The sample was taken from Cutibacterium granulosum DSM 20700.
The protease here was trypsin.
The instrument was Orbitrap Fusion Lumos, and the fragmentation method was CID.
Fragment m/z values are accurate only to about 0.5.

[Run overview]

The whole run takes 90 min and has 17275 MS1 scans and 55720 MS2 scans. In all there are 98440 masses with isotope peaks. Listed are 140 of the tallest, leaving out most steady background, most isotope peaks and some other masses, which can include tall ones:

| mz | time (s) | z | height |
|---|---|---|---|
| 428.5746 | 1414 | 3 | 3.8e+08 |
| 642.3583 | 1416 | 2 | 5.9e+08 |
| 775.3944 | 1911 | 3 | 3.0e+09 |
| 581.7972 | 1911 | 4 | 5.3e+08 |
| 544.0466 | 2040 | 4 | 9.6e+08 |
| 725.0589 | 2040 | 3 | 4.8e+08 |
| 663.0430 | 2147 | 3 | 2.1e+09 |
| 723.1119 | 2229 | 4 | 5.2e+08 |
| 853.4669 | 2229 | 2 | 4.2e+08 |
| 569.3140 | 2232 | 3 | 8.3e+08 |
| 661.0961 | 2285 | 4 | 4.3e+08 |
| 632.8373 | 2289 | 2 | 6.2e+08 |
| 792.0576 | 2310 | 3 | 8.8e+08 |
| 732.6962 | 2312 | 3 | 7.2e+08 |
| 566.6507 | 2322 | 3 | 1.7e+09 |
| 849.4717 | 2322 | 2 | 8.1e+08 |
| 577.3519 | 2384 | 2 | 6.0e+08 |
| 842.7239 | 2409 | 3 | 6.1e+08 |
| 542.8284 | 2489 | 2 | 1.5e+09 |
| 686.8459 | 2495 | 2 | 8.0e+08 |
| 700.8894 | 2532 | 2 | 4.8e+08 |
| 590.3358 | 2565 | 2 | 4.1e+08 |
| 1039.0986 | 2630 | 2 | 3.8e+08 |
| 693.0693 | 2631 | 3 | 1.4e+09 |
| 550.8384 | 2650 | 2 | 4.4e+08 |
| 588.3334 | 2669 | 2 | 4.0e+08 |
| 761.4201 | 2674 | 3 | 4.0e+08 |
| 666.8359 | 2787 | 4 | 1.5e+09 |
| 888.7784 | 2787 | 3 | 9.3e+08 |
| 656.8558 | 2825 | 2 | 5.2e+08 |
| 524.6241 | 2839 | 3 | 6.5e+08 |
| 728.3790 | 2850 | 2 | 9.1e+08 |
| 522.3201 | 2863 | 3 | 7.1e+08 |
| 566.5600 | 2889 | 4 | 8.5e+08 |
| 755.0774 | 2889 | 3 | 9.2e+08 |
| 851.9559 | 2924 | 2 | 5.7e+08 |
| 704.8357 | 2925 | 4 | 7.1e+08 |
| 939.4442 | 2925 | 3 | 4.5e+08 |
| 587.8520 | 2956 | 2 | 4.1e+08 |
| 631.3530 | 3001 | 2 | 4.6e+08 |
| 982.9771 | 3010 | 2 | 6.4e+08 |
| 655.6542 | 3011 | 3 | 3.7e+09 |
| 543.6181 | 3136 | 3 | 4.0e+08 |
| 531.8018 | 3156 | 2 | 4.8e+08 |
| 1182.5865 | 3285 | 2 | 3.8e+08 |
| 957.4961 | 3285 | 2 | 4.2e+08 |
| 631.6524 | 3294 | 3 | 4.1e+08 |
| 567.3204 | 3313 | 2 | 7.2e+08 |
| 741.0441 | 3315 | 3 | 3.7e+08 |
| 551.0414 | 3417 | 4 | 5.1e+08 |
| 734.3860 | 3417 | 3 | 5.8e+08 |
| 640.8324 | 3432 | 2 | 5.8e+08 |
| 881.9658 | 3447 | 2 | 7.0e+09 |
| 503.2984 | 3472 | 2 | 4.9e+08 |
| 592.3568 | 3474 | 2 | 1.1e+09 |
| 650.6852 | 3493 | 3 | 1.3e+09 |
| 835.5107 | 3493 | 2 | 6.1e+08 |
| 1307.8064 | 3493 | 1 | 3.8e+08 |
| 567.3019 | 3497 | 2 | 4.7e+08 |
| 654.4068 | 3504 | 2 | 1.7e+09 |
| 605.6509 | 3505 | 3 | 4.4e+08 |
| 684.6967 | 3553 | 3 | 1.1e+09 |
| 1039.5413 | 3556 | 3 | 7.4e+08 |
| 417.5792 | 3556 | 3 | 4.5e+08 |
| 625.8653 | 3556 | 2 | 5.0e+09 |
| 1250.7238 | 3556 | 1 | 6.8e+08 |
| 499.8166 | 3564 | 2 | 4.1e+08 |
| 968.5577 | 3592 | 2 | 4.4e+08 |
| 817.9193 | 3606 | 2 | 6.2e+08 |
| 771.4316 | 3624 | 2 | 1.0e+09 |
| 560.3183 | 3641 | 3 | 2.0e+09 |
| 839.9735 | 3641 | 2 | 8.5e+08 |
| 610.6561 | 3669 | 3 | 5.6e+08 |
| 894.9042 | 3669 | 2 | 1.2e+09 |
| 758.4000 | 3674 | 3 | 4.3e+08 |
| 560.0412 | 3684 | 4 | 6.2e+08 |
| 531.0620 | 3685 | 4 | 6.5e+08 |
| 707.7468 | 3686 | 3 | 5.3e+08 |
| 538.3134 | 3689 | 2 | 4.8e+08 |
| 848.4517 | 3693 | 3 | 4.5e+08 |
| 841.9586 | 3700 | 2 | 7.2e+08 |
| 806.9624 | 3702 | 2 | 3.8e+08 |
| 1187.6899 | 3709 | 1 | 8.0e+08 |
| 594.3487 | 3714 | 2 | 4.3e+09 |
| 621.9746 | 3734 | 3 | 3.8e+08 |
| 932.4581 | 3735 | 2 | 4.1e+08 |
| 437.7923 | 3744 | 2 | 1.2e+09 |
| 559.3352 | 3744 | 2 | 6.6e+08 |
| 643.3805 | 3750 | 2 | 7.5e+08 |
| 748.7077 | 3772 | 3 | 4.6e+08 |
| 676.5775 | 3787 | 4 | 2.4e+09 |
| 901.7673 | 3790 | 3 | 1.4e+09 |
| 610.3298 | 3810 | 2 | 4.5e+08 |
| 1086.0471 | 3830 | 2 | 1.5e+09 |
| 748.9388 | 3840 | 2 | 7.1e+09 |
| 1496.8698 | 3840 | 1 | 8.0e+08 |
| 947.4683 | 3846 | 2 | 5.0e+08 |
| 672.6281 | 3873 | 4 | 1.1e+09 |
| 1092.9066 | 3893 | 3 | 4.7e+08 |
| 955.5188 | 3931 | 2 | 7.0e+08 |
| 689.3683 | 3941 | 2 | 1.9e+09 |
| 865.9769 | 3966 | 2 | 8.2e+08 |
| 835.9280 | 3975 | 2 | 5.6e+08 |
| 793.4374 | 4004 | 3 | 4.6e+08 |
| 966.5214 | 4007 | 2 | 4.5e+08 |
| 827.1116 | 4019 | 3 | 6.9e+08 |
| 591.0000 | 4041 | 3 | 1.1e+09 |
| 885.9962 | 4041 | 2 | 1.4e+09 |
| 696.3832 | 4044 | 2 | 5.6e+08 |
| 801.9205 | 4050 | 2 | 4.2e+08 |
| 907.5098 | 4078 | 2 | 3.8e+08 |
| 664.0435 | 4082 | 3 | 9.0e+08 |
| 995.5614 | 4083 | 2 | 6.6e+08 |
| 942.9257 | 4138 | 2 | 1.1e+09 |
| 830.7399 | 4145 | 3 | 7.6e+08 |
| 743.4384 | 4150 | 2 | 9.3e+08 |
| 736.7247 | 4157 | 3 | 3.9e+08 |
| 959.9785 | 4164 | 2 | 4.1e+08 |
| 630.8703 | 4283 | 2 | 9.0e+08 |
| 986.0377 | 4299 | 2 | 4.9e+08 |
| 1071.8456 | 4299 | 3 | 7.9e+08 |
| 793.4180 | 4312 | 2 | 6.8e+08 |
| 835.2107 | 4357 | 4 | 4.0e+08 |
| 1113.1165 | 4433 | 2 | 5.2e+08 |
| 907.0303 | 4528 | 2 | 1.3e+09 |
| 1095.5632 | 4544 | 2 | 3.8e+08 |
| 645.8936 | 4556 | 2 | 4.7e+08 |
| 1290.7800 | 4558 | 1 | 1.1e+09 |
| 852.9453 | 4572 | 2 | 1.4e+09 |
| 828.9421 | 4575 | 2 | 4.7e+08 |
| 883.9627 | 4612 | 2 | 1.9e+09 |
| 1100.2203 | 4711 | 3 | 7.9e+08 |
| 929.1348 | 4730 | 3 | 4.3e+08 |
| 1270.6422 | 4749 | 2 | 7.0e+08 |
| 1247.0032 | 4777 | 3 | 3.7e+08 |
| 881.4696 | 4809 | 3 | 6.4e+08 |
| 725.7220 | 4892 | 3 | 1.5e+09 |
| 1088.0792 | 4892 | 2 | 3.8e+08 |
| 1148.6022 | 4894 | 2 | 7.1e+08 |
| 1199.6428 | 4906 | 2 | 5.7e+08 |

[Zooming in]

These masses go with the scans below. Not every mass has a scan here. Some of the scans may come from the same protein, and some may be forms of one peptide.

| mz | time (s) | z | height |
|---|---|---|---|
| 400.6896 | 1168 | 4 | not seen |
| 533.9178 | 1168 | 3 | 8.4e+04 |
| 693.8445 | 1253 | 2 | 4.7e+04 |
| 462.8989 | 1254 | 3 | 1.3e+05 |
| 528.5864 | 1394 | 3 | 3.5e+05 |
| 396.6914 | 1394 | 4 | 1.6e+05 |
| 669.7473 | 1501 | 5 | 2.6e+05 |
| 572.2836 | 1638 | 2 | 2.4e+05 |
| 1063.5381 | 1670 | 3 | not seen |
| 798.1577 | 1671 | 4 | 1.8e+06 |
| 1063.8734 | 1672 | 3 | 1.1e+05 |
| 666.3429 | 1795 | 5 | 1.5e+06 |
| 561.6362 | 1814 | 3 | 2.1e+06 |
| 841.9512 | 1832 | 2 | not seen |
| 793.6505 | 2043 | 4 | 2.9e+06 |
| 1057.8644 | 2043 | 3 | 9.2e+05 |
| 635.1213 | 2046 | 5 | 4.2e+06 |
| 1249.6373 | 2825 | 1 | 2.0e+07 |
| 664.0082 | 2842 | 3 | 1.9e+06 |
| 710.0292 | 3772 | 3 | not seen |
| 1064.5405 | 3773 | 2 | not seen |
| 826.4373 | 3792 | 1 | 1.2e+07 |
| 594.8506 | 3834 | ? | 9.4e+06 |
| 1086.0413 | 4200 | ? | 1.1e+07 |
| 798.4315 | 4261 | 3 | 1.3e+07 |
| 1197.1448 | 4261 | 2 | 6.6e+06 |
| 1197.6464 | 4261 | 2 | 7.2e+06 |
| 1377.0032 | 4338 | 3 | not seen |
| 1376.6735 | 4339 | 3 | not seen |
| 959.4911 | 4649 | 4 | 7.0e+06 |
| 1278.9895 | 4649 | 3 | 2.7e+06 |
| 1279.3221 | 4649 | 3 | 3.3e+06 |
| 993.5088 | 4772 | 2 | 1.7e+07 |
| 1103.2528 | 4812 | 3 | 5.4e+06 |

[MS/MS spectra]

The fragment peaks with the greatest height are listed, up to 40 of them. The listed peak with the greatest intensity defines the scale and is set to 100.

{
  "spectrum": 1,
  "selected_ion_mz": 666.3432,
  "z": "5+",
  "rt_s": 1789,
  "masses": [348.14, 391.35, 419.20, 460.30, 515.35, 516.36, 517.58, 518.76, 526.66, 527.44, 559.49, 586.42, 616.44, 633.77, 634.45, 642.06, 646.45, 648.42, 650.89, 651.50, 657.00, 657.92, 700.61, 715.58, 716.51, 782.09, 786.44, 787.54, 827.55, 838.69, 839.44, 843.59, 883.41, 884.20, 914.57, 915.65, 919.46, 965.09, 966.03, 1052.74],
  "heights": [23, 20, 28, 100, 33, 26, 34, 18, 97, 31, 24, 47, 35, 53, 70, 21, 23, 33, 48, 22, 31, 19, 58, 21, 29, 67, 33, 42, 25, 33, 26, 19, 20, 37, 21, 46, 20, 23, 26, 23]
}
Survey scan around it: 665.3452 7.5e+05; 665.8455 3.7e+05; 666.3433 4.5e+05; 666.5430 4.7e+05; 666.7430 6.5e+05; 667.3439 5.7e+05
Identified fragments:
460.30	y8(2+)
782.09	y13(2+)
700.61	y12(2+)
650.89	y11(2+)
838.69	y14(2+)
419.20	b4
559.49	y14(3+)
646.45	b6
965.09	b17(2+)
348.14	b3
919.46	y8
883.41	b16(2+)
Assignment: (-17.03)-QVHAQVSSHQRPNTVIYVEHDPVYTAGRR
Assignment confidence: fairly high
Runners-up: none found

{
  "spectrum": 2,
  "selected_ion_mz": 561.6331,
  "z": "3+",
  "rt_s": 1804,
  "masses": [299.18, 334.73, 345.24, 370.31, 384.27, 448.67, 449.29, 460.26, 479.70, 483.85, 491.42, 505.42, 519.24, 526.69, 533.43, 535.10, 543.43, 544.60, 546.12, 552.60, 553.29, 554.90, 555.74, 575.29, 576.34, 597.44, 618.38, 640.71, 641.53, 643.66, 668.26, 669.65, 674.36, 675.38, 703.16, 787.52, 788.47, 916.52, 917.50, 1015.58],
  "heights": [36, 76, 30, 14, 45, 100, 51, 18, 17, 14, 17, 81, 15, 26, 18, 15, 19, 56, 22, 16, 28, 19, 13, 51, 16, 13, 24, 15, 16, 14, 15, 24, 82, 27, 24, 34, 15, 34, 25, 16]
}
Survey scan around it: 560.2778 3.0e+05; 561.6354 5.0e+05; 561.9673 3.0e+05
Identified fragments:
448.67	b8(2+)
674.36	y6
505.42	b9(2+)
334.73	b6(2+)
575.29	y5
384.27	b7(2+)
299.18	b5(2+)
787.52	y7
916.52	y8
345.24	y3
675.38	y6 M+1
917.50	y8 M+1
554.90	b10(2+)
460.26	y4 or b4
1015.58	y9
576.34	y5 M+1
788.47	y7 M+1
668.26	b6
370.31	b10(3+)
597.44	b5
Assignment: RTTTHAVEIVDDLGR
Assignment confidence: high
Runners-up: none found

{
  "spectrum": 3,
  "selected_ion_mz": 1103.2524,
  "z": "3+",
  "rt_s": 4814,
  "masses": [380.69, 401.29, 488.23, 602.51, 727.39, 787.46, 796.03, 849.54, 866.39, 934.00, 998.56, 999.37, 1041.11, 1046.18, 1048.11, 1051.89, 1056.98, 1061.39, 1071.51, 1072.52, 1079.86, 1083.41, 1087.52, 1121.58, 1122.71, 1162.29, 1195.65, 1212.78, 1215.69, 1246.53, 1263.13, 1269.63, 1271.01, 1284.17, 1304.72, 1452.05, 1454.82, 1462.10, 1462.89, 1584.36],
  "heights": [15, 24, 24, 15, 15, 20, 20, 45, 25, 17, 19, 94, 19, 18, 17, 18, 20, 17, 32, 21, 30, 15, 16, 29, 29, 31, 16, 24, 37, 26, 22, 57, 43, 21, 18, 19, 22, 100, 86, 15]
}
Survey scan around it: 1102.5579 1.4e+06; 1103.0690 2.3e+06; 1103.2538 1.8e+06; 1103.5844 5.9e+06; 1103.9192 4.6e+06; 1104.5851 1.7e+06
Identified fragments:
1269.63	y23(2+)
1071.51	y9
1162.29	y21(2+)
866.39	b8-H2O
488.23	y4
401.29	y3
1212.78	y22(2+)
1072.52	y9 M+1
998.56	y18(2+)
1041.11	b19(2+)
1048.11	y19(2+)
1195.65	b11-H2O
Assignment: ESGLPTWLTDLVSPLDDKLGVEVIELSPER
Assignment confidence: fairly high
Runners-up: none found

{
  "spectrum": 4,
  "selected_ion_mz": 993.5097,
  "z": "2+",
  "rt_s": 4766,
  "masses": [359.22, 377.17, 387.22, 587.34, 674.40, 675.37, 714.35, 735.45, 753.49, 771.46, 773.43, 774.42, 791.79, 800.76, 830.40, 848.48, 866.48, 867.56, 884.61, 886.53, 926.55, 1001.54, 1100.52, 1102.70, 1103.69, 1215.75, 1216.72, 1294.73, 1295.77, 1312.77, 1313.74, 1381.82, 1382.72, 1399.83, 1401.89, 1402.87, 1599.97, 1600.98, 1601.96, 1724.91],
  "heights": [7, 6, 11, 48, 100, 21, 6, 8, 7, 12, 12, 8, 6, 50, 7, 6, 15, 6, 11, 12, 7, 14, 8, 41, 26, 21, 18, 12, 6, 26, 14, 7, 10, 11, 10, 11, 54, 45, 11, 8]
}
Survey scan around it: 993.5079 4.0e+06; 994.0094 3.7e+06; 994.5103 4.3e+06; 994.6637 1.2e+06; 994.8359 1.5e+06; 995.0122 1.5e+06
Identified fragments:
674.40	y6
1599.97	y14
800.76	y14(2+)
587.34	y5
1600.98	y14 M+1
1102.70	y10
1312.77	b12
1103.69	y10 M+1
675.37	y6 M+1
1215.75	y11
1216.72	y11 M+1
866.48	b8-H2O
1313.74	b12 M+1
1001.54	y9
886.53	y8
771.46	b7
773.43	y7
1294.73	b12-H2O
1399.83	b13
884.61	b8
387.22	b4
1401.89	y12
1724.91	b16
1100.52	b10
1381.82	b13-H2O
753.49	b7-H2O
867.56	b8-H2O M+1
791.79	y14-H2O(2+)
1295.77	b12-H2O M+1
377.17	y3
Assignment: ESGLPTWLTDLVSPLDDK
Assignment confidence: high
Runners-up: none found

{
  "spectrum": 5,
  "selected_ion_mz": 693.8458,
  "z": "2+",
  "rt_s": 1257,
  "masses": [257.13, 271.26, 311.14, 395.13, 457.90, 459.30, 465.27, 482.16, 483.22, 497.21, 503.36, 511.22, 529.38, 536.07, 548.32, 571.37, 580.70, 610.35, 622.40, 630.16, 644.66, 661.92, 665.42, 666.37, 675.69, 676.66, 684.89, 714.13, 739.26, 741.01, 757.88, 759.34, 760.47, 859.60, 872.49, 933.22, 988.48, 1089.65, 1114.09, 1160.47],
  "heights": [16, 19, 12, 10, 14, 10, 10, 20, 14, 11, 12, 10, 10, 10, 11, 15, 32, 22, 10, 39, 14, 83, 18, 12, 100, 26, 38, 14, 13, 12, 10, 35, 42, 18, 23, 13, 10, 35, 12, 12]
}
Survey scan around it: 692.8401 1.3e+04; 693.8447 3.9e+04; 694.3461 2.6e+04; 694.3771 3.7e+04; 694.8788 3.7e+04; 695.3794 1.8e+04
Identified fragments:
630.16	y11(2+)
684.89	parent-H2O(2+)
759.34	y6
580.70	y10(2+)
872.49	y7
610.35	b7-H2O
665.42	y12(2+)
257.13	a4
497.21	b6-H2O
459.30	y3
Assignment: GAVGTELNVSHM(+15.99)R
Assignment confidence: high
Runners-up: none found

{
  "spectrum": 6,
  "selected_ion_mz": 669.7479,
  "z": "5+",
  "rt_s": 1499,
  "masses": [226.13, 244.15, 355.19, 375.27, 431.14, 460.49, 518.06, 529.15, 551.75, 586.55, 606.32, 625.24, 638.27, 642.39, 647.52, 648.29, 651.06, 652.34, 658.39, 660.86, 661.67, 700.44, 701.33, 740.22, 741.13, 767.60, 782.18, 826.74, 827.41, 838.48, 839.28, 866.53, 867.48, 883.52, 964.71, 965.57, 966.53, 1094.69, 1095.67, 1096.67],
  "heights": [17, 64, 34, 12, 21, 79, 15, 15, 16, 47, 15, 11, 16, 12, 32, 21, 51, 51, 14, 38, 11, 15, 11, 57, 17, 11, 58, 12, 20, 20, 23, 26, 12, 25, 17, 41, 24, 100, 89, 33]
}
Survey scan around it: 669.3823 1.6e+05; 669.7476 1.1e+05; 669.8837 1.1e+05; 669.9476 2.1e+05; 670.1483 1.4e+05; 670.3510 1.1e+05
Compared with scan 1, this peptide measures about 17.02 Da heavier. Recurring here: scan 1's y8(2+), y11(2+), y12(2+), y13(2+) and y14(2+).
Identified fragments:
460.49	y8(2+)
782.18	y13(2+)
651.06	y11(2+)
586.55	y10(2+) or y15-H2O(3+)
838.48	y14(2+)
964.71	b17-H2O(2+) or y25-H2O(3+)
551.75	b10(2+)
518.06	y9(2+)
700.44	y12(2+)
Assignment: QVHAQVSSHQRPNTVIYVEHDPVYTAGRR
Assignment confidence: fairly high
Runners-up: none found

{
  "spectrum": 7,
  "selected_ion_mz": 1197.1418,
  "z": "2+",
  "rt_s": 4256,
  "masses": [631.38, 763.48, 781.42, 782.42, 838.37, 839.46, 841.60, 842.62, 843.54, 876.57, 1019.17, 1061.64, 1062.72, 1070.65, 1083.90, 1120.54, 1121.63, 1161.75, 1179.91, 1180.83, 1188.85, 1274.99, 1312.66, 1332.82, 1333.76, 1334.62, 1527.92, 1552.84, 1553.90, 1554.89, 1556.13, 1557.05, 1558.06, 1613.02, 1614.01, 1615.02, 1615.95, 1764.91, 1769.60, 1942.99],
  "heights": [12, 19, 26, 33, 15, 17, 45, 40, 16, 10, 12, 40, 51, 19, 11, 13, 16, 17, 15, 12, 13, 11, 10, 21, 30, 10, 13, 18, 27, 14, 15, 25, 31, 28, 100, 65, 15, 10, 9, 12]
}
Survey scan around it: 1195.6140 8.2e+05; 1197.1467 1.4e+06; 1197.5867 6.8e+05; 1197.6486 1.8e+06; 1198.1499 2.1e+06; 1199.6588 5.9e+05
Identified fragments:
841.60	y7
1061.64	y9
1613.02	y15
781.42	b7
1332.82	b13
763.48	b7-H2O
1552.84	b15
1556.13	y14
838.37	b8
1120.54	b11
1019.17	y18(2+)
631.38	y5
Assignment: GGEITWHGPGQLVGYPIVFLPR
Assignment confidence: fairly high
Runners-up: none found

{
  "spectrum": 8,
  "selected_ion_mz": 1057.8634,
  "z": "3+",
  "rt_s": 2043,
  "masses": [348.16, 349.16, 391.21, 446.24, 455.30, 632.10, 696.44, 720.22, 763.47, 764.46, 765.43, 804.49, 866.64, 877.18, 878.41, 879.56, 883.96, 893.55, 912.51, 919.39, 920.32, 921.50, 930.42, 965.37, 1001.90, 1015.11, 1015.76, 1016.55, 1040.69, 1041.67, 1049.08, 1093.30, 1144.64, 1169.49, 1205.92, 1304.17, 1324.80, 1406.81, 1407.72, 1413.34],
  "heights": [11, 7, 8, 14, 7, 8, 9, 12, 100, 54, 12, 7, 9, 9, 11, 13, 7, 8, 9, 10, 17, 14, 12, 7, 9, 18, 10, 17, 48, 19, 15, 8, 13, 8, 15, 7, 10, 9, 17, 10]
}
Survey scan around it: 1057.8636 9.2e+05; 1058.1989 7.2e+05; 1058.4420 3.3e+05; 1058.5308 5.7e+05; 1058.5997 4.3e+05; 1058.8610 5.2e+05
Against scan 1, this peptide measures about 156.11 Da lighter. Recurring here: scan 1's b3 and b17(2+). Shifted by that mass: that scan's y8 to 763.47 (y7 here).
Identified fragments:
763.47	y7
764.46	y7 M+1
1144.64	y10
878.41	y8
348.16	b3
1015.76	y9
696.44	y18(3+)
1406.81	y12
391.21	a4
965.37	b17(2+)
1304.17	y23-H2O(2+)
Assignment: (-17.03)-QVHAQVSSHQRPNTVIYVEHDPVYTAGR
Assignment confidence: fairly high
Runners-up: none found

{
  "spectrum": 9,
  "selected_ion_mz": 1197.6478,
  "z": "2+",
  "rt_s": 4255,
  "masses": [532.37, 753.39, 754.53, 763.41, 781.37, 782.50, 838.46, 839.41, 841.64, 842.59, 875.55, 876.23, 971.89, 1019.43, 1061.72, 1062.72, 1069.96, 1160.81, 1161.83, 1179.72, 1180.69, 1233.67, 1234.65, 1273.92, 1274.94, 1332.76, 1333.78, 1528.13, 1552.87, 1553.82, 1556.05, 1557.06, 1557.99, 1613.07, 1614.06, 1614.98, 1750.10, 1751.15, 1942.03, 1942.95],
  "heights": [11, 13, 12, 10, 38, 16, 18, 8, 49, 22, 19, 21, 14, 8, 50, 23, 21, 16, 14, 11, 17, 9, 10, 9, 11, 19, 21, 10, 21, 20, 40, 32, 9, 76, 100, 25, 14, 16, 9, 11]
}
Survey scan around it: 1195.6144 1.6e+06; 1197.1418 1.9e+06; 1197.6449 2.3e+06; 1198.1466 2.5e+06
Identified fragments:
1613.07	y15
1061.72	y9
841.64	y7
1556.05	y14
781.37	b7
1557.06	y14 M+1
1062.72	y9 M+1
842.59	y7 M+1
1552.87	b15
1553.82	b15 M+1
1332.76	b13
875.55	y16(2+)
838.46	b8
1160.81	y10
1751.15	y16 M+1
782.50	b7 M+1
1161.83	y10 M+1
1750.10	y16
753.39	a7
532.37	y4
763.41	b7-H2O
1233.67	b12
1273.92	y11
839.41	b8 M+1
1019.43	y18(2+)
Assignment: GGEITWHGPGQLVGYPIVFLPR isolated at M+1
Assignment confidence: fairly high
Runners-up: none found

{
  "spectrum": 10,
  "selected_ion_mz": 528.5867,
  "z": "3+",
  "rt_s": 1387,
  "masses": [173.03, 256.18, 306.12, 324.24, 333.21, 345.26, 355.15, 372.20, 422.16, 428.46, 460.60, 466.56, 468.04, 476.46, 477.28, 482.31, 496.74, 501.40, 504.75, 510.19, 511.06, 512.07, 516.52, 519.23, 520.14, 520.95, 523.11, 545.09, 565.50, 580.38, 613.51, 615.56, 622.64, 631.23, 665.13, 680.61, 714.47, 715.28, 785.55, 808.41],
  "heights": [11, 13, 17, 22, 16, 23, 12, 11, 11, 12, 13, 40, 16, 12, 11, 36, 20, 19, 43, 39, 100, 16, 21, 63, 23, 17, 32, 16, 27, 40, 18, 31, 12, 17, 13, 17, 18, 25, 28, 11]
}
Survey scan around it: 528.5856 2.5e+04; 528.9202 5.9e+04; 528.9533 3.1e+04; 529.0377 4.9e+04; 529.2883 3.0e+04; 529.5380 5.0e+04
Identified fragments:
482.31	y4
785.55	y7
565.50	y11(2+)
345.26	y3
324.24	b3
613.51	y5
631.23	y12(2+)
306.12	b3-H2O
Assignment: GEHMTATATAMHLGR
Assignment confidence: high
Runners-up: none found

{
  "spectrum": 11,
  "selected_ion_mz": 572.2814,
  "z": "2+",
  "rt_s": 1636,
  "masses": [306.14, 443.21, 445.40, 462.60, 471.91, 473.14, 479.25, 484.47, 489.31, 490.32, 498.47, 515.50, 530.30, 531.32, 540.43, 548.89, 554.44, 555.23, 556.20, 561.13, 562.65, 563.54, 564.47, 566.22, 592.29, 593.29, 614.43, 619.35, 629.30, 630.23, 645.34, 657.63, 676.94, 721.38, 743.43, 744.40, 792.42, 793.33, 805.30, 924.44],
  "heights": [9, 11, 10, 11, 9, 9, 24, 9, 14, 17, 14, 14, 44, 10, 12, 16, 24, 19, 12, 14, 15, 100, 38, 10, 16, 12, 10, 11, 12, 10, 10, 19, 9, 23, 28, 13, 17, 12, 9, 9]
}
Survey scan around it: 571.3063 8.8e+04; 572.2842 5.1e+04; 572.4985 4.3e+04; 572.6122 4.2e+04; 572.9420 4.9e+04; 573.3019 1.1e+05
Identified fragments:
563.54	parent-H2O(2+)
530.30	y4
743.43	y6
744.40	y6 M+1
629.30	y5
443.21	y3
531.32	y4 M+1
614.43	b6
306.14	y2
Assignment: GTELNVSHMR
Assignment confidence: high
Runners-up: none found

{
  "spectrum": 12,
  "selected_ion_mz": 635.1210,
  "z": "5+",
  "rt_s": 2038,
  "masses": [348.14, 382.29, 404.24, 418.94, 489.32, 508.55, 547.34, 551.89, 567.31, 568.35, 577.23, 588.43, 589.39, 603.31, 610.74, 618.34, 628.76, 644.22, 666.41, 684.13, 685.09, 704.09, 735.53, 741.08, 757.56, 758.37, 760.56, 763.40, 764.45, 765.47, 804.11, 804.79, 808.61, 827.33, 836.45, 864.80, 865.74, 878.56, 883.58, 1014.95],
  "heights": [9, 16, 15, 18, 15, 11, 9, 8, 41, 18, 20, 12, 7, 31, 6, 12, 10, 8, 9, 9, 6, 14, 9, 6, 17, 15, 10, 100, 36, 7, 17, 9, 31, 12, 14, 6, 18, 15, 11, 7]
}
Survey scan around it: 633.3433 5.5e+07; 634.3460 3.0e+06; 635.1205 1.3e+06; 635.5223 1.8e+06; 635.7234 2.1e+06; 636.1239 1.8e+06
The same neutral mass as scan 8, in a different charge state and at about the same time. Shared peaks include scan 8's b3, y7 and y8.
Identified fragments:
763.40	y7
567.31	y5
764.45	y7 M+1
568.35	y5 M+1
382.29	y7(2+)
878.56	y8
404.24	y4
704.09	y12(2+)
618.34	a6
827.33	b15(2+)
508.55	y9(2+)
883.58	b16(2+)
760.56	y13(2+)
547.34	b5
348.14	b3
666.41	y6
551.89	b15(3+)
Assignment: (-17.03)-QVHAQVSSHQRPNTVIYVEHDPVYTAGR
Assignment confidence: fairly high
Runners-up: none found

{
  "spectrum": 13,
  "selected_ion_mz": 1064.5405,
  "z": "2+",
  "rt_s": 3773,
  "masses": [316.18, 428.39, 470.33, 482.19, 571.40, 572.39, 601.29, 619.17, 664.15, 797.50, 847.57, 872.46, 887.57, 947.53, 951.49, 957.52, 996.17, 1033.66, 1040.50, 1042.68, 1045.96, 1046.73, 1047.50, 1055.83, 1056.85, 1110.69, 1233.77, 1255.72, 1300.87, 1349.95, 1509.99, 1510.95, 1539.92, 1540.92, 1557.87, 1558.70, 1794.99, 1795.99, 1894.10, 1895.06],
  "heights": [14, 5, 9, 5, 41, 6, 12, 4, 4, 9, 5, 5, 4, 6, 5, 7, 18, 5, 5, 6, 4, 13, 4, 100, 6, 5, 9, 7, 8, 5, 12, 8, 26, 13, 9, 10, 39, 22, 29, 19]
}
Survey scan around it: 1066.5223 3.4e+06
Identified fragments:
1055.83	parent-H2O(2+)
571.40	y5
1794.99	y16
1894.10	y17
1539.92	b14-H2O
1795.99	y16 M+1
1895.06	y17 M+1
996.17	y18(2+)
316.18	b3-H2O
1540.92	b14-H2O M+1
601.29	b6-H2O
1509.99	y13
1558.70	b14 M+1
1557.87	b14
1233.77	y11
470.33	y4
1510.95	y13 M+1
957.52	y9
572.39	y5 M+1
947.53	y17(2+)
1040.50	b9-H2O
Assignment: HPVGLDFEYLGLTDTPPTR
Assignment confidence: fairly high
Runners-up: none found

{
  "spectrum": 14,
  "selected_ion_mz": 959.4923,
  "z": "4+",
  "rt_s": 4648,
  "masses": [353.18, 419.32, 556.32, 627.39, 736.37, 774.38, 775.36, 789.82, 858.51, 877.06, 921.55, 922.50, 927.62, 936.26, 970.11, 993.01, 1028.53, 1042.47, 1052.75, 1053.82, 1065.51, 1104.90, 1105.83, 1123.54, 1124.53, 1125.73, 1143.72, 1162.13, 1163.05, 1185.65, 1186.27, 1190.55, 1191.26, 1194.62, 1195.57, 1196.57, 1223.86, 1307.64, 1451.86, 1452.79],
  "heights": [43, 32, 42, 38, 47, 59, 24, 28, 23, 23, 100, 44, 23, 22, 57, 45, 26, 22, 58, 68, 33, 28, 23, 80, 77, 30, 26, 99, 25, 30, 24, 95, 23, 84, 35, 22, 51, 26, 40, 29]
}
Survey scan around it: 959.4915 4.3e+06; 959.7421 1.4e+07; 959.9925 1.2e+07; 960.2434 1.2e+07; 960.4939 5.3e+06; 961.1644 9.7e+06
Identified fragments:
921.55	y8
1190.55	y25(2+)
1194.62	y11
1123.54	y10
774.38	y7
736.37	b8-NH3
993.01	b21(2+)
922.50	y8 M+1
353.18	b4
556.32	y5
1451.86	y14
627.39	y6
1195.57	y11 M+1
419.32	y4
1185.65	y36(3+)
1452.79	y14 M+1
1104.90	y22(2+) or y33(3+)
1307.64	y12
1028.53	y31(3+)
775.36	y7 M+1
877.06	y17(2+)
1042.47	b22(2+)
936.26	b20(2+)
Assignment: APLAGNTQPLGLWHGGGSGVLVETAGSLAAMFFAHQSGK
Assignment confidence: fairly high
Runners-up: none found

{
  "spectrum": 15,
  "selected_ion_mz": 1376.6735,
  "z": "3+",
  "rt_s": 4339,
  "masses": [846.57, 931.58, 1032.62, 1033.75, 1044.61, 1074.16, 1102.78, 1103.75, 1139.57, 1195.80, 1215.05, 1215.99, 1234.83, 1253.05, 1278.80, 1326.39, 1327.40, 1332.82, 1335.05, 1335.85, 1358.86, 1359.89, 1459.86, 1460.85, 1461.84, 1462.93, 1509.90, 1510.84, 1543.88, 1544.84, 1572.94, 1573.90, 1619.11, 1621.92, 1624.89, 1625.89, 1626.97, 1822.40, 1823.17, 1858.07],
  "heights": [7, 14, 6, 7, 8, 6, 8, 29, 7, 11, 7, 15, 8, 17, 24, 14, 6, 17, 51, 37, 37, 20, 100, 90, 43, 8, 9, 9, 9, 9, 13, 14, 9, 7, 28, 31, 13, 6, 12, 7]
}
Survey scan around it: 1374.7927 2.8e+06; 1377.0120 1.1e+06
Identified fragments:
1459.86	y14
1460.85	y14 M+1
1335.05	b25(2+)
1358.86	y26(2+)
1625.89	b15 M+1
1624.89	b15
1573.90	y15 M+1
931.58	b9
1572.94	y15
1510.84	b14 M+1
1509.90	b14
846.57	y8
1033.75	b20(2+)
1032.62	y10
Assignment: VSHQTALHGFAFNVDPDTAGFDNIIPC(+57.02)GIADADVTTLAR isolated at M+1
Assignment confidence: low
Runners-up: VSHQTALHGFAFNVDPDTAGFDN(+0.98)IIPC(+57.02)GIADADVTTLAR - very low; VSHQTALHGFAFN(+0.98)VDPDTAGFDNIIPC(+57.02)GIADADVTTLAR - very low
A deamidated peptide is hard to tell from a heavier isotope of the unmodified one.

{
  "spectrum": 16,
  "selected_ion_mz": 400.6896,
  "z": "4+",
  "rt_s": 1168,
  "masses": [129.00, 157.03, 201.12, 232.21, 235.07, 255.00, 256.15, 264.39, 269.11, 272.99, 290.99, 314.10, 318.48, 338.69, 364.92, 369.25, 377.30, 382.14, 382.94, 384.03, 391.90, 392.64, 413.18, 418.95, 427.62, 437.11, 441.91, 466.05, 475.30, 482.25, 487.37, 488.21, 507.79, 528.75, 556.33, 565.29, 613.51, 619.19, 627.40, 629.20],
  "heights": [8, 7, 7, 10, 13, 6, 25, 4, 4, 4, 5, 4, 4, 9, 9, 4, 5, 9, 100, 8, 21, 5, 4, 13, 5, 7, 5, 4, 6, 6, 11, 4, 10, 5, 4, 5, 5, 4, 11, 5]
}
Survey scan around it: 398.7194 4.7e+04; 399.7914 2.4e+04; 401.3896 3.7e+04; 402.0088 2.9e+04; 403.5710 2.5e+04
Identified fragments:
382.94	y11(3+)
487.37	y9(2+)
627.40	b6
232.21	y2
364.92	b7(2+)
482.25	y4
629.20	y5
556.33	b5
Assignment: GEHMTATATAM(+15.99)HLGR
Assignment confidence: fairly high
Runners-up: none found

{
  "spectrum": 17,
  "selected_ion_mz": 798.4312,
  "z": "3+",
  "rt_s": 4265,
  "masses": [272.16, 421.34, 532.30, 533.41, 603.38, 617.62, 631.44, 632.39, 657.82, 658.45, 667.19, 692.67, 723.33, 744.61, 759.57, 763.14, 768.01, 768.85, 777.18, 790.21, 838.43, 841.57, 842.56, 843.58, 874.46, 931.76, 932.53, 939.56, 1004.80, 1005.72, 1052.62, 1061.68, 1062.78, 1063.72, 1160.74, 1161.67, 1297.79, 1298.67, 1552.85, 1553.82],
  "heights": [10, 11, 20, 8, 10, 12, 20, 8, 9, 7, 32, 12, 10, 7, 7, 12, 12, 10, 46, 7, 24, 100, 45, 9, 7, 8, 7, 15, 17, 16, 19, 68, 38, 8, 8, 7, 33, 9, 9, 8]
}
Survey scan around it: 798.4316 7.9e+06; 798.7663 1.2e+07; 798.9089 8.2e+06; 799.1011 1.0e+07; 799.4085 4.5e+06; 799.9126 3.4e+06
The same neutral mass as scan 7, at another charge and at about the same time. Recurring here: that scan's b8, b15, y5, y7 and y9.
Identified fragments:
841.57	y7
1061.68	y9
777.18	b15(2+)
842.56	y7 M+1
1062.78	y9 M+1
667.19	b13(2+)
838.43	b8
631.44	y5
532.30	y4
1052.62	b20-H2O(2+)
1004.80	y8 or b19(2+)
617.62	b12(2+)
768.01	b15-H2O(2+)
421.34	y7(2+)
272.16	y2
1552.85	b15
657.82	b13-H2O(2+)
931.76	b18(2+)
533.41	y4 M+1
632.39	y5 M+1
1553.82	b15 M+1
1160.74	y10
744.61	y6
1161.67	y10 M+1
Assignment: GGEITWHGPGQLVGYPIVFLPR
Assignment confidence: fairly high
Runners-up: none found

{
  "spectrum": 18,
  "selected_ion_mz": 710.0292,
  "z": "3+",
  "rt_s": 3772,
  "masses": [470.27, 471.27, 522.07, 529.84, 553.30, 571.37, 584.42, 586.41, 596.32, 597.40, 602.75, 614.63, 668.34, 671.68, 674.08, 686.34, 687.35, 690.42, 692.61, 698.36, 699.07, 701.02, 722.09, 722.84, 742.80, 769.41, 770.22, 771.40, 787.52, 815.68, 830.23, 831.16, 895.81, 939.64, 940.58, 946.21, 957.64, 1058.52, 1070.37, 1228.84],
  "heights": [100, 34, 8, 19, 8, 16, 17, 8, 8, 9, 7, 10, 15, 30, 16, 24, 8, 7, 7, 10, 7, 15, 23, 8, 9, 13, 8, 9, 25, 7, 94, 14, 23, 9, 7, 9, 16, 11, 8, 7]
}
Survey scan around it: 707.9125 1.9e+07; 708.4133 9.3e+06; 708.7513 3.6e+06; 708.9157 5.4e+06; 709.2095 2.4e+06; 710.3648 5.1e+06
Same neutral mass as scan 13, at another charge and at about the same time. Shared peaks include that scan's y4, y5 and y9.
Identified fragments:
470.27	y4
830.23	b15(2+)
471.27	y4 M+1
671.68	b12(2+)
787.52	y7
686.34	y6
722.09	b13(2+)
529.84	b9(2+)
571.37	y5
957.64	y9
668.34	y6-H2O
769.41	y7-H2O
1058.52	b9
553.30	y5-H2O
687.35	y6 M+1
586.41	b10(2+)
1228.84	b11
Assignment: HPVGLDFEYLGLTDTPPTR
Assignment confidence: fairly high
Runners-up: none found

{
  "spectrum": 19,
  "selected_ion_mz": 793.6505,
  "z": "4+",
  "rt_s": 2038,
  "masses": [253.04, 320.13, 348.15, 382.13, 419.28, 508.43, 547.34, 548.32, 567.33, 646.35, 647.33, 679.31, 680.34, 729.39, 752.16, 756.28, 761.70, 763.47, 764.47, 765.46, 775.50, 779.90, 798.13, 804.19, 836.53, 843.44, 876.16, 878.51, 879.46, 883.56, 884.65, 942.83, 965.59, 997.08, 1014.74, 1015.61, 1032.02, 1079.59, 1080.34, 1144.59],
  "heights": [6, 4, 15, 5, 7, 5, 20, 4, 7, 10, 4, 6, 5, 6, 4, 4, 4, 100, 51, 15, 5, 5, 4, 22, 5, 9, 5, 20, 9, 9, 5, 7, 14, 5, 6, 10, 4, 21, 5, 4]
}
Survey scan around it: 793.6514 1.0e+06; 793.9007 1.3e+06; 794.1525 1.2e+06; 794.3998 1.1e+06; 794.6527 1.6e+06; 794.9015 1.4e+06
Same neutral mass as scan 12, at another charge and at about the same time. The peaks in common include that scan's b3, b5, b16(2+), y5, y7, y8 and y9(2+).
Identified fragments:
763.47	y7
764.47	y7 M+1
804.19	b21(3+)
878.51	y8
547.34	b5
348.15	b3
1015.61	y9
646.35	b6
883.56	b16(2+)
879.46	y8 M+1
567.33	y5
419.28	b4
1014.74	b18(2+)
508.43	y9(2+)
320.13	a3
548.32	b5 M+1
647.33	b6 M+1
1144.59	y10
Assignment: (-17.03)-QVHAQVSSHQRPNTVIYVEHDPVYTAGR
Assignment confidence: fairly high
Runners-up: none found

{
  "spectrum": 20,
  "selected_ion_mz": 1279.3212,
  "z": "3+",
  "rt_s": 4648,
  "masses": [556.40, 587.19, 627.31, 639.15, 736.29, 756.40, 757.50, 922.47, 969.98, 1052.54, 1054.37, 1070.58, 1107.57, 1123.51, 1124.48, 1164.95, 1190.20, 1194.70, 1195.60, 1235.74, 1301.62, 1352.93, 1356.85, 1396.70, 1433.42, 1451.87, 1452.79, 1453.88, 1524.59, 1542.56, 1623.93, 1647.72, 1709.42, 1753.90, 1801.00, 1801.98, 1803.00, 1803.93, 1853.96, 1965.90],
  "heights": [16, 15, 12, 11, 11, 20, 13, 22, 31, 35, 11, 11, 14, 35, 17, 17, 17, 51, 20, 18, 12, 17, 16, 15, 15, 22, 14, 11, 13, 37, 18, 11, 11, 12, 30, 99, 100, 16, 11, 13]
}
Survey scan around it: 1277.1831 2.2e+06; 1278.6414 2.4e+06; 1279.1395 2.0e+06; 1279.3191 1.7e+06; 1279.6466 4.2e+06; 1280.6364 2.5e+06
Identified fragments:
1194.70	y11
1052.54	y9
1123.51	y10
1451.87	y14
1195.60	y11 M+1
1623.93	y16
1124.48	y10 M+1
1190.20	y25(2+)
1356.85	b29(2+)
556.40	y5
1452.79	y14 M+1
627.31	y6
1753.90	b19-H2O
Assignment: APLAGNTQPLGLWHGGGSGVLVETAGSLAAMFFAHQSGK isolated at M+1
Assignment confidence: low
Runners-up: none found

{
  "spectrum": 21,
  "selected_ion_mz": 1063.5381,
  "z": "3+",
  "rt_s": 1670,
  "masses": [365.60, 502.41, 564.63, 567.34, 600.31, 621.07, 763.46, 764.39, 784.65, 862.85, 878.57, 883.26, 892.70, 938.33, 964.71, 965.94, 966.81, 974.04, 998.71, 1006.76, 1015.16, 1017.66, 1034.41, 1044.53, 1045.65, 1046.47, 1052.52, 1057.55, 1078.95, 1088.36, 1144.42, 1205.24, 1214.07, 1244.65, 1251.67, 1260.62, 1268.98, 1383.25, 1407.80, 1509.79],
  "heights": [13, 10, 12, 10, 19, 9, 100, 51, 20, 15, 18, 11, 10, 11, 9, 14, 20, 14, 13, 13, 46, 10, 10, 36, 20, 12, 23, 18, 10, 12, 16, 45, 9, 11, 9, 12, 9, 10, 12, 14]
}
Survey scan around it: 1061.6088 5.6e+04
Relative to scan 19, the neutral mass is about 17.02 Da heavier. Shared peaks include scan 19's y5, y7, y8 and y10.
Identified fragments:
763.46	y7
764.39	y7 M+1
1044.53	y18(2+)
1057.55	parent-H2O(3+)
878.57	y8
1144.42	y10
965.94	y17(2+)
883.26	b16-H2O(2+)
567.34	y5
964.71	b17-H2O(2+)
1214.07	b21(2+)
Assignment: QVHAQVSSHQRPNTVIYVEHDPVYTAGR
Assignment confidence: fairly high
Runners-up: none found

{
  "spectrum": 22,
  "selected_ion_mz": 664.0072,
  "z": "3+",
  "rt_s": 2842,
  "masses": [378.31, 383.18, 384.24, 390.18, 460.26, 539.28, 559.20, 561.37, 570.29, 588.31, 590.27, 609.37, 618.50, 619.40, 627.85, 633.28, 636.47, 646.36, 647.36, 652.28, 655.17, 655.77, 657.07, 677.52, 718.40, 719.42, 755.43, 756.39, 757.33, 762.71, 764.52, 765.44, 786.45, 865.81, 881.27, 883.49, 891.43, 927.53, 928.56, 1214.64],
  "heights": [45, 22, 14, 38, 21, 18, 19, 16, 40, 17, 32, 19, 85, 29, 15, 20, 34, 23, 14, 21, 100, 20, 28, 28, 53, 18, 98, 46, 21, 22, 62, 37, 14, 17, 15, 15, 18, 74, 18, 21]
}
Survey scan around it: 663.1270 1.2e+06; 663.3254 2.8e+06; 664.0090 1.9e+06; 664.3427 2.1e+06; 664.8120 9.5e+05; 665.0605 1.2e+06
Identified fragments:
755.43	y7
618.50	b11(2+)
718.40	b6 or y13(2+)
756.39	y7 M+1
378.31	y7(2+)
460.26	y4
559.20	y5
609.37	b11-H2O(2+)
539.28	b9(2+)
588.31	y11(2+)
627.85	y12-H2O(2+)
Assignment: TRPEAYPFDGTPVVAVDR
Assignment confidence: fairly high
Runners-up: none found

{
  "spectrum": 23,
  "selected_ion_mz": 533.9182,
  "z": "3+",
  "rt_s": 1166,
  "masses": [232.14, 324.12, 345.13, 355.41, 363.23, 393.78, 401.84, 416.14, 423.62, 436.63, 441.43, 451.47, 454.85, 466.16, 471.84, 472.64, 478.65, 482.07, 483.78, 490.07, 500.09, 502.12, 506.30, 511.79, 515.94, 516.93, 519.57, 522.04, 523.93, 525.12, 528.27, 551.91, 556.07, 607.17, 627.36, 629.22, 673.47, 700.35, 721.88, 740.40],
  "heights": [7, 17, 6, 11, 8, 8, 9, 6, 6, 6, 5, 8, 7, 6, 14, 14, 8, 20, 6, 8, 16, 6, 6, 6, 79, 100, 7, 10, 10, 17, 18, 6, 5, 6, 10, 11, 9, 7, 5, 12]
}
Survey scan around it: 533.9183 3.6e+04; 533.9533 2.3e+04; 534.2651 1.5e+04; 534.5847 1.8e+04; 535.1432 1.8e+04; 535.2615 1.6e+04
The same neutral mass as scan 16, in a different charge state and at about the same time. Recurring here: scan 16's b5, b6, y2, y4 and y5.
Identified fragments:
482.07	y4
324.12	b3
629.22	y5
627.36	b6
700.35	y6
232.14	y2
345.13	y3
436.63	y8(2+)
556.07	b5
Assignment: GEHMTATATAM(+15.99)HLGR
Assignment confidence: high
Runners-up: none found

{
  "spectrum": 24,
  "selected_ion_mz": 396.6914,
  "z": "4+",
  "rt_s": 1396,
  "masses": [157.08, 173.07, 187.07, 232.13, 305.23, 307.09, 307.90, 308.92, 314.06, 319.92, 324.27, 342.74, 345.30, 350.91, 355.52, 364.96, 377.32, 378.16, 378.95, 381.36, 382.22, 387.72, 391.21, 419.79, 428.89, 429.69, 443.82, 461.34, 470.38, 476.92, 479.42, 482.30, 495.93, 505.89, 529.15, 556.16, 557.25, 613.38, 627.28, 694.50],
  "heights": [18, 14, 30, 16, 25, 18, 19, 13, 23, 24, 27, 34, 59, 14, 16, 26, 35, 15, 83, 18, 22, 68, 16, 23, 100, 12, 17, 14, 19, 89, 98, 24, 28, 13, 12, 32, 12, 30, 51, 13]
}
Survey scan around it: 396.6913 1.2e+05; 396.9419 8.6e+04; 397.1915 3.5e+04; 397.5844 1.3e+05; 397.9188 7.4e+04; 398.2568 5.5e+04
Same neutral mass as scan 10, at another charge and at about the same time. Recurring here: that scan's b3, y3, y4 and y5.
Identified fragments:
428.89	y8(2+)
479.42	y9(2+)
345.30	y3
627.28	b6
377.32	y11(3+)
342.74	y6(2+)
556.16	b5
613.38	y5
187.07	b2
324.27	b3
364.96	b7(2+)
482.30	y4
232.13	y2
391.21	b8-H2O(2+)
557.25	b5 M+1
Assignment: GEHMTATATAMHLGR
Assignment confidence: high
Runners-up: none found

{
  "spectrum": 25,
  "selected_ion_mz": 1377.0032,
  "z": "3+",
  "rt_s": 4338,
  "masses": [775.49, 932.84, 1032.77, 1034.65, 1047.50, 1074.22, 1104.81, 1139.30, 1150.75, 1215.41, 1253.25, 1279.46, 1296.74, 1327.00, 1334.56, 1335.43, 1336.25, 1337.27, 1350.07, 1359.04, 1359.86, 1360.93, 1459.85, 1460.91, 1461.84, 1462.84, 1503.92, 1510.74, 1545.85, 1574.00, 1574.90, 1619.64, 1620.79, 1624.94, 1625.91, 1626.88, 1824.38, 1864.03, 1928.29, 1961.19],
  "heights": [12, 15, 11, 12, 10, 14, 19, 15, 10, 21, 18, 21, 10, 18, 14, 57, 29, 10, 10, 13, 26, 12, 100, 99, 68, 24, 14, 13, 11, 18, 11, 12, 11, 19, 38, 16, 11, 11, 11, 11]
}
Identified fragments:
1459.85	y14
1460.91	y14 M+1
1335.43	b25(2+)
1625.91	b15
1626.88	b15 M+1
1510.74	b14
775.49	y7
1032.77	y10
1296.74	b12
Assignment: VSHQTALHGFAFN(+0.98)VDPDTAGFDNIIPC(+57.02)GIADADVTTLAR isolated at M+1
Assignment confidence: very low
Runners-up: VSHQTALHGFAFNVDPDTAGFDN(+0.98)IIPC(+57.02)GIADADVTTLAR isolated at M+1 - very low

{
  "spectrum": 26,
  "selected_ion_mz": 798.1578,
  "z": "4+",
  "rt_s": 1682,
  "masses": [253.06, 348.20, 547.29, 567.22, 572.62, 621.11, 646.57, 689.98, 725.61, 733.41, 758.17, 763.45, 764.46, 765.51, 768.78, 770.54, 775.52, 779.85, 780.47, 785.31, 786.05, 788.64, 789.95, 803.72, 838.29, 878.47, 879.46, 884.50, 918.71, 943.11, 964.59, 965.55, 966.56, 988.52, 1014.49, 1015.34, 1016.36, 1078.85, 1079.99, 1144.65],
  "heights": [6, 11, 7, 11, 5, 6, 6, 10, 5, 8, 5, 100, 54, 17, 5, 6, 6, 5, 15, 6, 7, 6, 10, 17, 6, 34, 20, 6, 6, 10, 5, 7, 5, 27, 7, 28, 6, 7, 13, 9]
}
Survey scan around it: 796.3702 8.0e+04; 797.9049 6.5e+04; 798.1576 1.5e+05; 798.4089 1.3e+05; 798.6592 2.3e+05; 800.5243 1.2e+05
Identified fragments:
763.45	y7
764.46	y7 M+1
878.47	y8
1015.34	y9
879.46	y8 M+1
567.22	y5
348.20	b3-NH3
1144.65	y10
733.41	b7-NH3 or y19-H2O(3+)
547.29	b5-NH3
786.05	b14(2+)
1016.36	y9 M+1
918.71	y24(3+)
964.59	b17-H2O(2+)
Assignment: QVHAQVSSHQRPNTVIYVEHDPVYTAGR isolated at M+1
Assignment confidence: fairly high
Runners-up: none found

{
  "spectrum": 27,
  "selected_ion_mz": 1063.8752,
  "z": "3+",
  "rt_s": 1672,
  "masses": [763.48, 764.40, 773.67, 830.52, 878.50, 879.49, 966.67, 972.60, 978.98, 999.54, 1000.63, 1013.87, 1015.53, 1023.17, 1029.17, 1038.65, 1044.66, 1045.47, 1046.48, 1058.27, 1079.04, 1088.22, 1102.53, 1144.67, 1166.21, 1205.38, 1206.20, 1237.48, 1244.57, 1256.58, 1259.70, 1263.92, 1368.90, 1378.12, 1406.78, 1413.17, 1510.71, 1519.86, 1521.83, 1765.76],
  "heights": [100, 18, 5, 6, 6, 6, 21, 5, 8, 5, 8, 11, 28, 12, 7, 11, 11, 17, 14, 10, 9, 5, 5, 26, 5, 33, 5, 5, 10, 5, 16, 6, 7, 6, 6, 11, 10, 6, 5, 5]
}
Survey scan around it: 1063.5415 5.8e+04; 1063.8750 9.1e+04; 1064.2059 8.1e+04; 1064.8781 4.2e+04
Identified fragments:
763.48	y7
1015.53	y9
1144.67	y10
764.40	y7 M+1
1023.17	b18(2+)
1413.17	y25(2+)
1079.04	b19-H2O(2+) or b19-NH3(2+)
1263.92	y22(2+)
878.50	y8
1406.78	y12
1519.86	y13
1521.83	y27-H2O(2+)
1102.53	b10
Assignment: QVHAQVSSHQRPNTVIYVEHDPVYTAGR isolated at M+1
Assignment confidence: medium
Runners-up: QVHAQVSSHQRPN(+0.98)TVIYVEHDPVYTAGR - very low
A deamidated peptide is hard to tell from a heavier isotope of the unmodified one.

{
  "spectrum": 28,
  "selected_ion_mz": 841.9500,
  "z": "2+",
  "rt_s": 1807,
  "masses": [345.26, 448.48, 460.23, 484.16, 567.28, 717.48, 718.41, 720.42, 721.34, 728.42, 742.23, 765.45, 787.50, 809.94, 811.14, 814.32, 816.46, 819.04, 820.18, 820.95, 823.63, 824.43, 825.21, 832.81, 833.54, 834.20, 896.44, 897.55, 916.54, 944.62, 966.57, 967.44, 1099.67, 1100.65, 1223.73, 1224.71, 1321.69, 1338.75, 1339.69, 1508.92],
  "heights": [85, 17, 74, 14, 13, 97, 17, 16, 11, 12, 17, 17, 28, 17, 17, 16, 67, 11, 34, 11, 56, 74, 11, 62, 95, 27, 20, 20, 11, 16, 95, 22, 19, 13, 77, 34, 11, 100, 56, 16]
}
The same neutral mass as scan 2, in a different charge state and at about the same time. The peaks in common include that scan's y3, y7 and y8.
Identified fragments:
1338.75	b12
345.26	y3
1223.73	y11
460.23	y4 or b4
832.81	parent-H2O(2+)
1339.69	b12 M+1
1224.71	y11 M+1
787.50	y7
896.44	b8
1508.92	b14
916.54	y8
1321.69	b12-NH3
Assignment: RTTTHAVEIVDDLGR
Assignment confidence: fairly high
Runners-up: none found

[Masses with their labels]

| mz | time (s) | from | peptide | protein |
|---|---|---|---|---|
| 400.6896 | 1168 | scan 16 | GEHMTATATAM(+15.99)HLGR | Competence protein ComA (U1GD43) |
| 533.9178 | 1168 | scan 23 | GEHMTATATAM(+15.99)HLGR | Competence protein ComA (U1GD43) |
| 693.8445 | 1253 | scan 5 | GAVGTELNVSHM(+15.99)R | Competence protein ComA (U1GD43) |
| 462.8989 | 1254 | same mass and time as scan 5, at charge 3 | GAVGTELNVSHM(+15.99)R | Competence protein ComA (U1GD43) |
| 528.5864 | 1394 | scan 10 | GEHMTATATAMHLGR | Competence protein ComA (U1GD43) |
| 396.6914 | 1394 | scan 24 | GEHMTATATAMHLGR | Competence protein ComA (U1GD43) |
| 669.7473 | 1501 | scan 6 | QVHAQVSSHQRPNTVIYVEHDPVYTAGRR | lipB |
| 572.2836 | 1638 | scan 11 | GTELNVSHMR | Competence protein ComA (U1GD43) |
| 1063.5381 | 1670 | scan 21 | QVHAQVSSHQRPNTVIYVEHDPVYTAGR | lipB |
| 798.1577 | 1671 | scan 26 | QVHAQVSSHQRPNTVIYVEHDPVYTAGR isolated at M+1 | lipB |
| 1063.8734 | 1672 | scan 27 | QVHAQVSSHQRPNTVIYVEHDPVYTAGR isolated at M+1 (uncertain) | lipB |
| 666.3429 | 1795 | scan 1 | (-17.03)-QVHAQVSSHQRPNTVIYVEHDPVYTAGRR | lipB |
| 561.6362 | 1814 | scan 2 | RTTTHAVEIVDDLGR | Competence protein ComA (U1GD43) |
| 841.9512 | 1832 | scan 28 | RTTTHAVEIVDDLGR | Competence protein ComA (U1GD43) |
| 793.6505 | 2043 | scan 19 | (-17.03)-QVHAQVSSHQRPNTVIYVEHDPVYTAGR | lipB |
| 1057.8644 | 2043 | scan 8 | (-17.03)-QVHAQVSSHQRPNTVIYVEHDPVYTAGR | lipB |
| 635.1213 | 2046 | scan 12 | (-17.03)-QVHAQVSSHQRPNTVIYVEHDPVYTAGR | lipB |
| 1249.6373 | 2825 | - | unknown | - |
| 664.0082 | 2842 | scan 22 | TRPEAYPFDGTPVVAVDR | lipB |
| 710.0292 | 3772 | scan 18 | HPVGLDFEYLGLTDTPPTR | lipB |
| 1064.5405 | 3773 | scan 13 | HPVGLDFEYLGLTDTPPTR | lipB |
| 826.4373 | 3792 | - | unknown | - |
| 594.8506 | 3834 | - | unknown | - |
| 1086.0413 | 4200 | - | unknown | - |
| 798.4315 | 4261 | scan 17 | GGEITWHGPGQLVGYPIVFLPR | lipB |
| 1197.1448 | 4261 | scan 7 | GGEITWHGPGQLVGYPIVFLPR | lipB |
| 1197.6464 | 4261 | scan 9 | GGEITWHGPGQLVGYPIVFLPR isolated at M+1 | lipB |
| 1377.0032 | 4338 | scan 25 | VSHQTALHGFAFN(+0.98)VDPDTAGFDNIIPC(+57.02)GIADADVTTLAR isolated at M+1 (only a guess) | lipB, if the peptide is right |
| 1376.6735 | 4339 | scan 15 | VSHQTALHGFAFNVDPDTAGFDNIIPC(+57.02)GIADADVTTLAR isolated at M+1 (uncertain) | lipB |
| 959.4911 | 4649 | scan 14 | APLAGNTQPLGLWHGGGSGVLVETAGSLAAMFFAHQSGK | Competence protein ComA (U1GD43) |
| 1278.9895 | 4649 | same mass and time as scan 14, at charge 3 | APLAGNTQPLGLWHGGGSGVLVETAGSLAAMFFAHQSGK | Competence protein ComA (U1GD43) |
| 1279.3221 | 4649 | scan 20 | APLAGNTQPLGLWHGGGSGVLVETAGSLAAMFFAHQSGK isolated at M+1 (uncertain) | Competence protein ComA (U1GD43), if the peptide is right |
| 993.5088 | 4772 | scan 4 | ESGLPTWLTDLVSPLDDK | Competence protein ComA (U1GD43) |
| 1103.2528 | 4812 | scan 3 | ESGLPTWLTDLVSPLDDKLGVEVIELSPER | Competence protein ComA (U1GD43) |

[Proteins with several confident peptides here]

- Scans 1, 6, 7, 8, 9, 12, 13, 15, 17, 18, 19, 21, 22, 26 and 27: 6 peptides of Octanoyltransferase (lipB, A0A9X5LSR0). These scans cover residues 13-31, 43-111 and 166-204 of its 259 residues. Scan 25 may belong here too.
- Scans 2, 3, 4, 5, 10, 11, 14, 16, 23, 24 and 28: 7 peptides of Competence protein ComA (H641_06618, U1GD43). These scans cover residues 7-36, 41-92 and 96-125 of its 140 residues. Scan 20 may belong here too.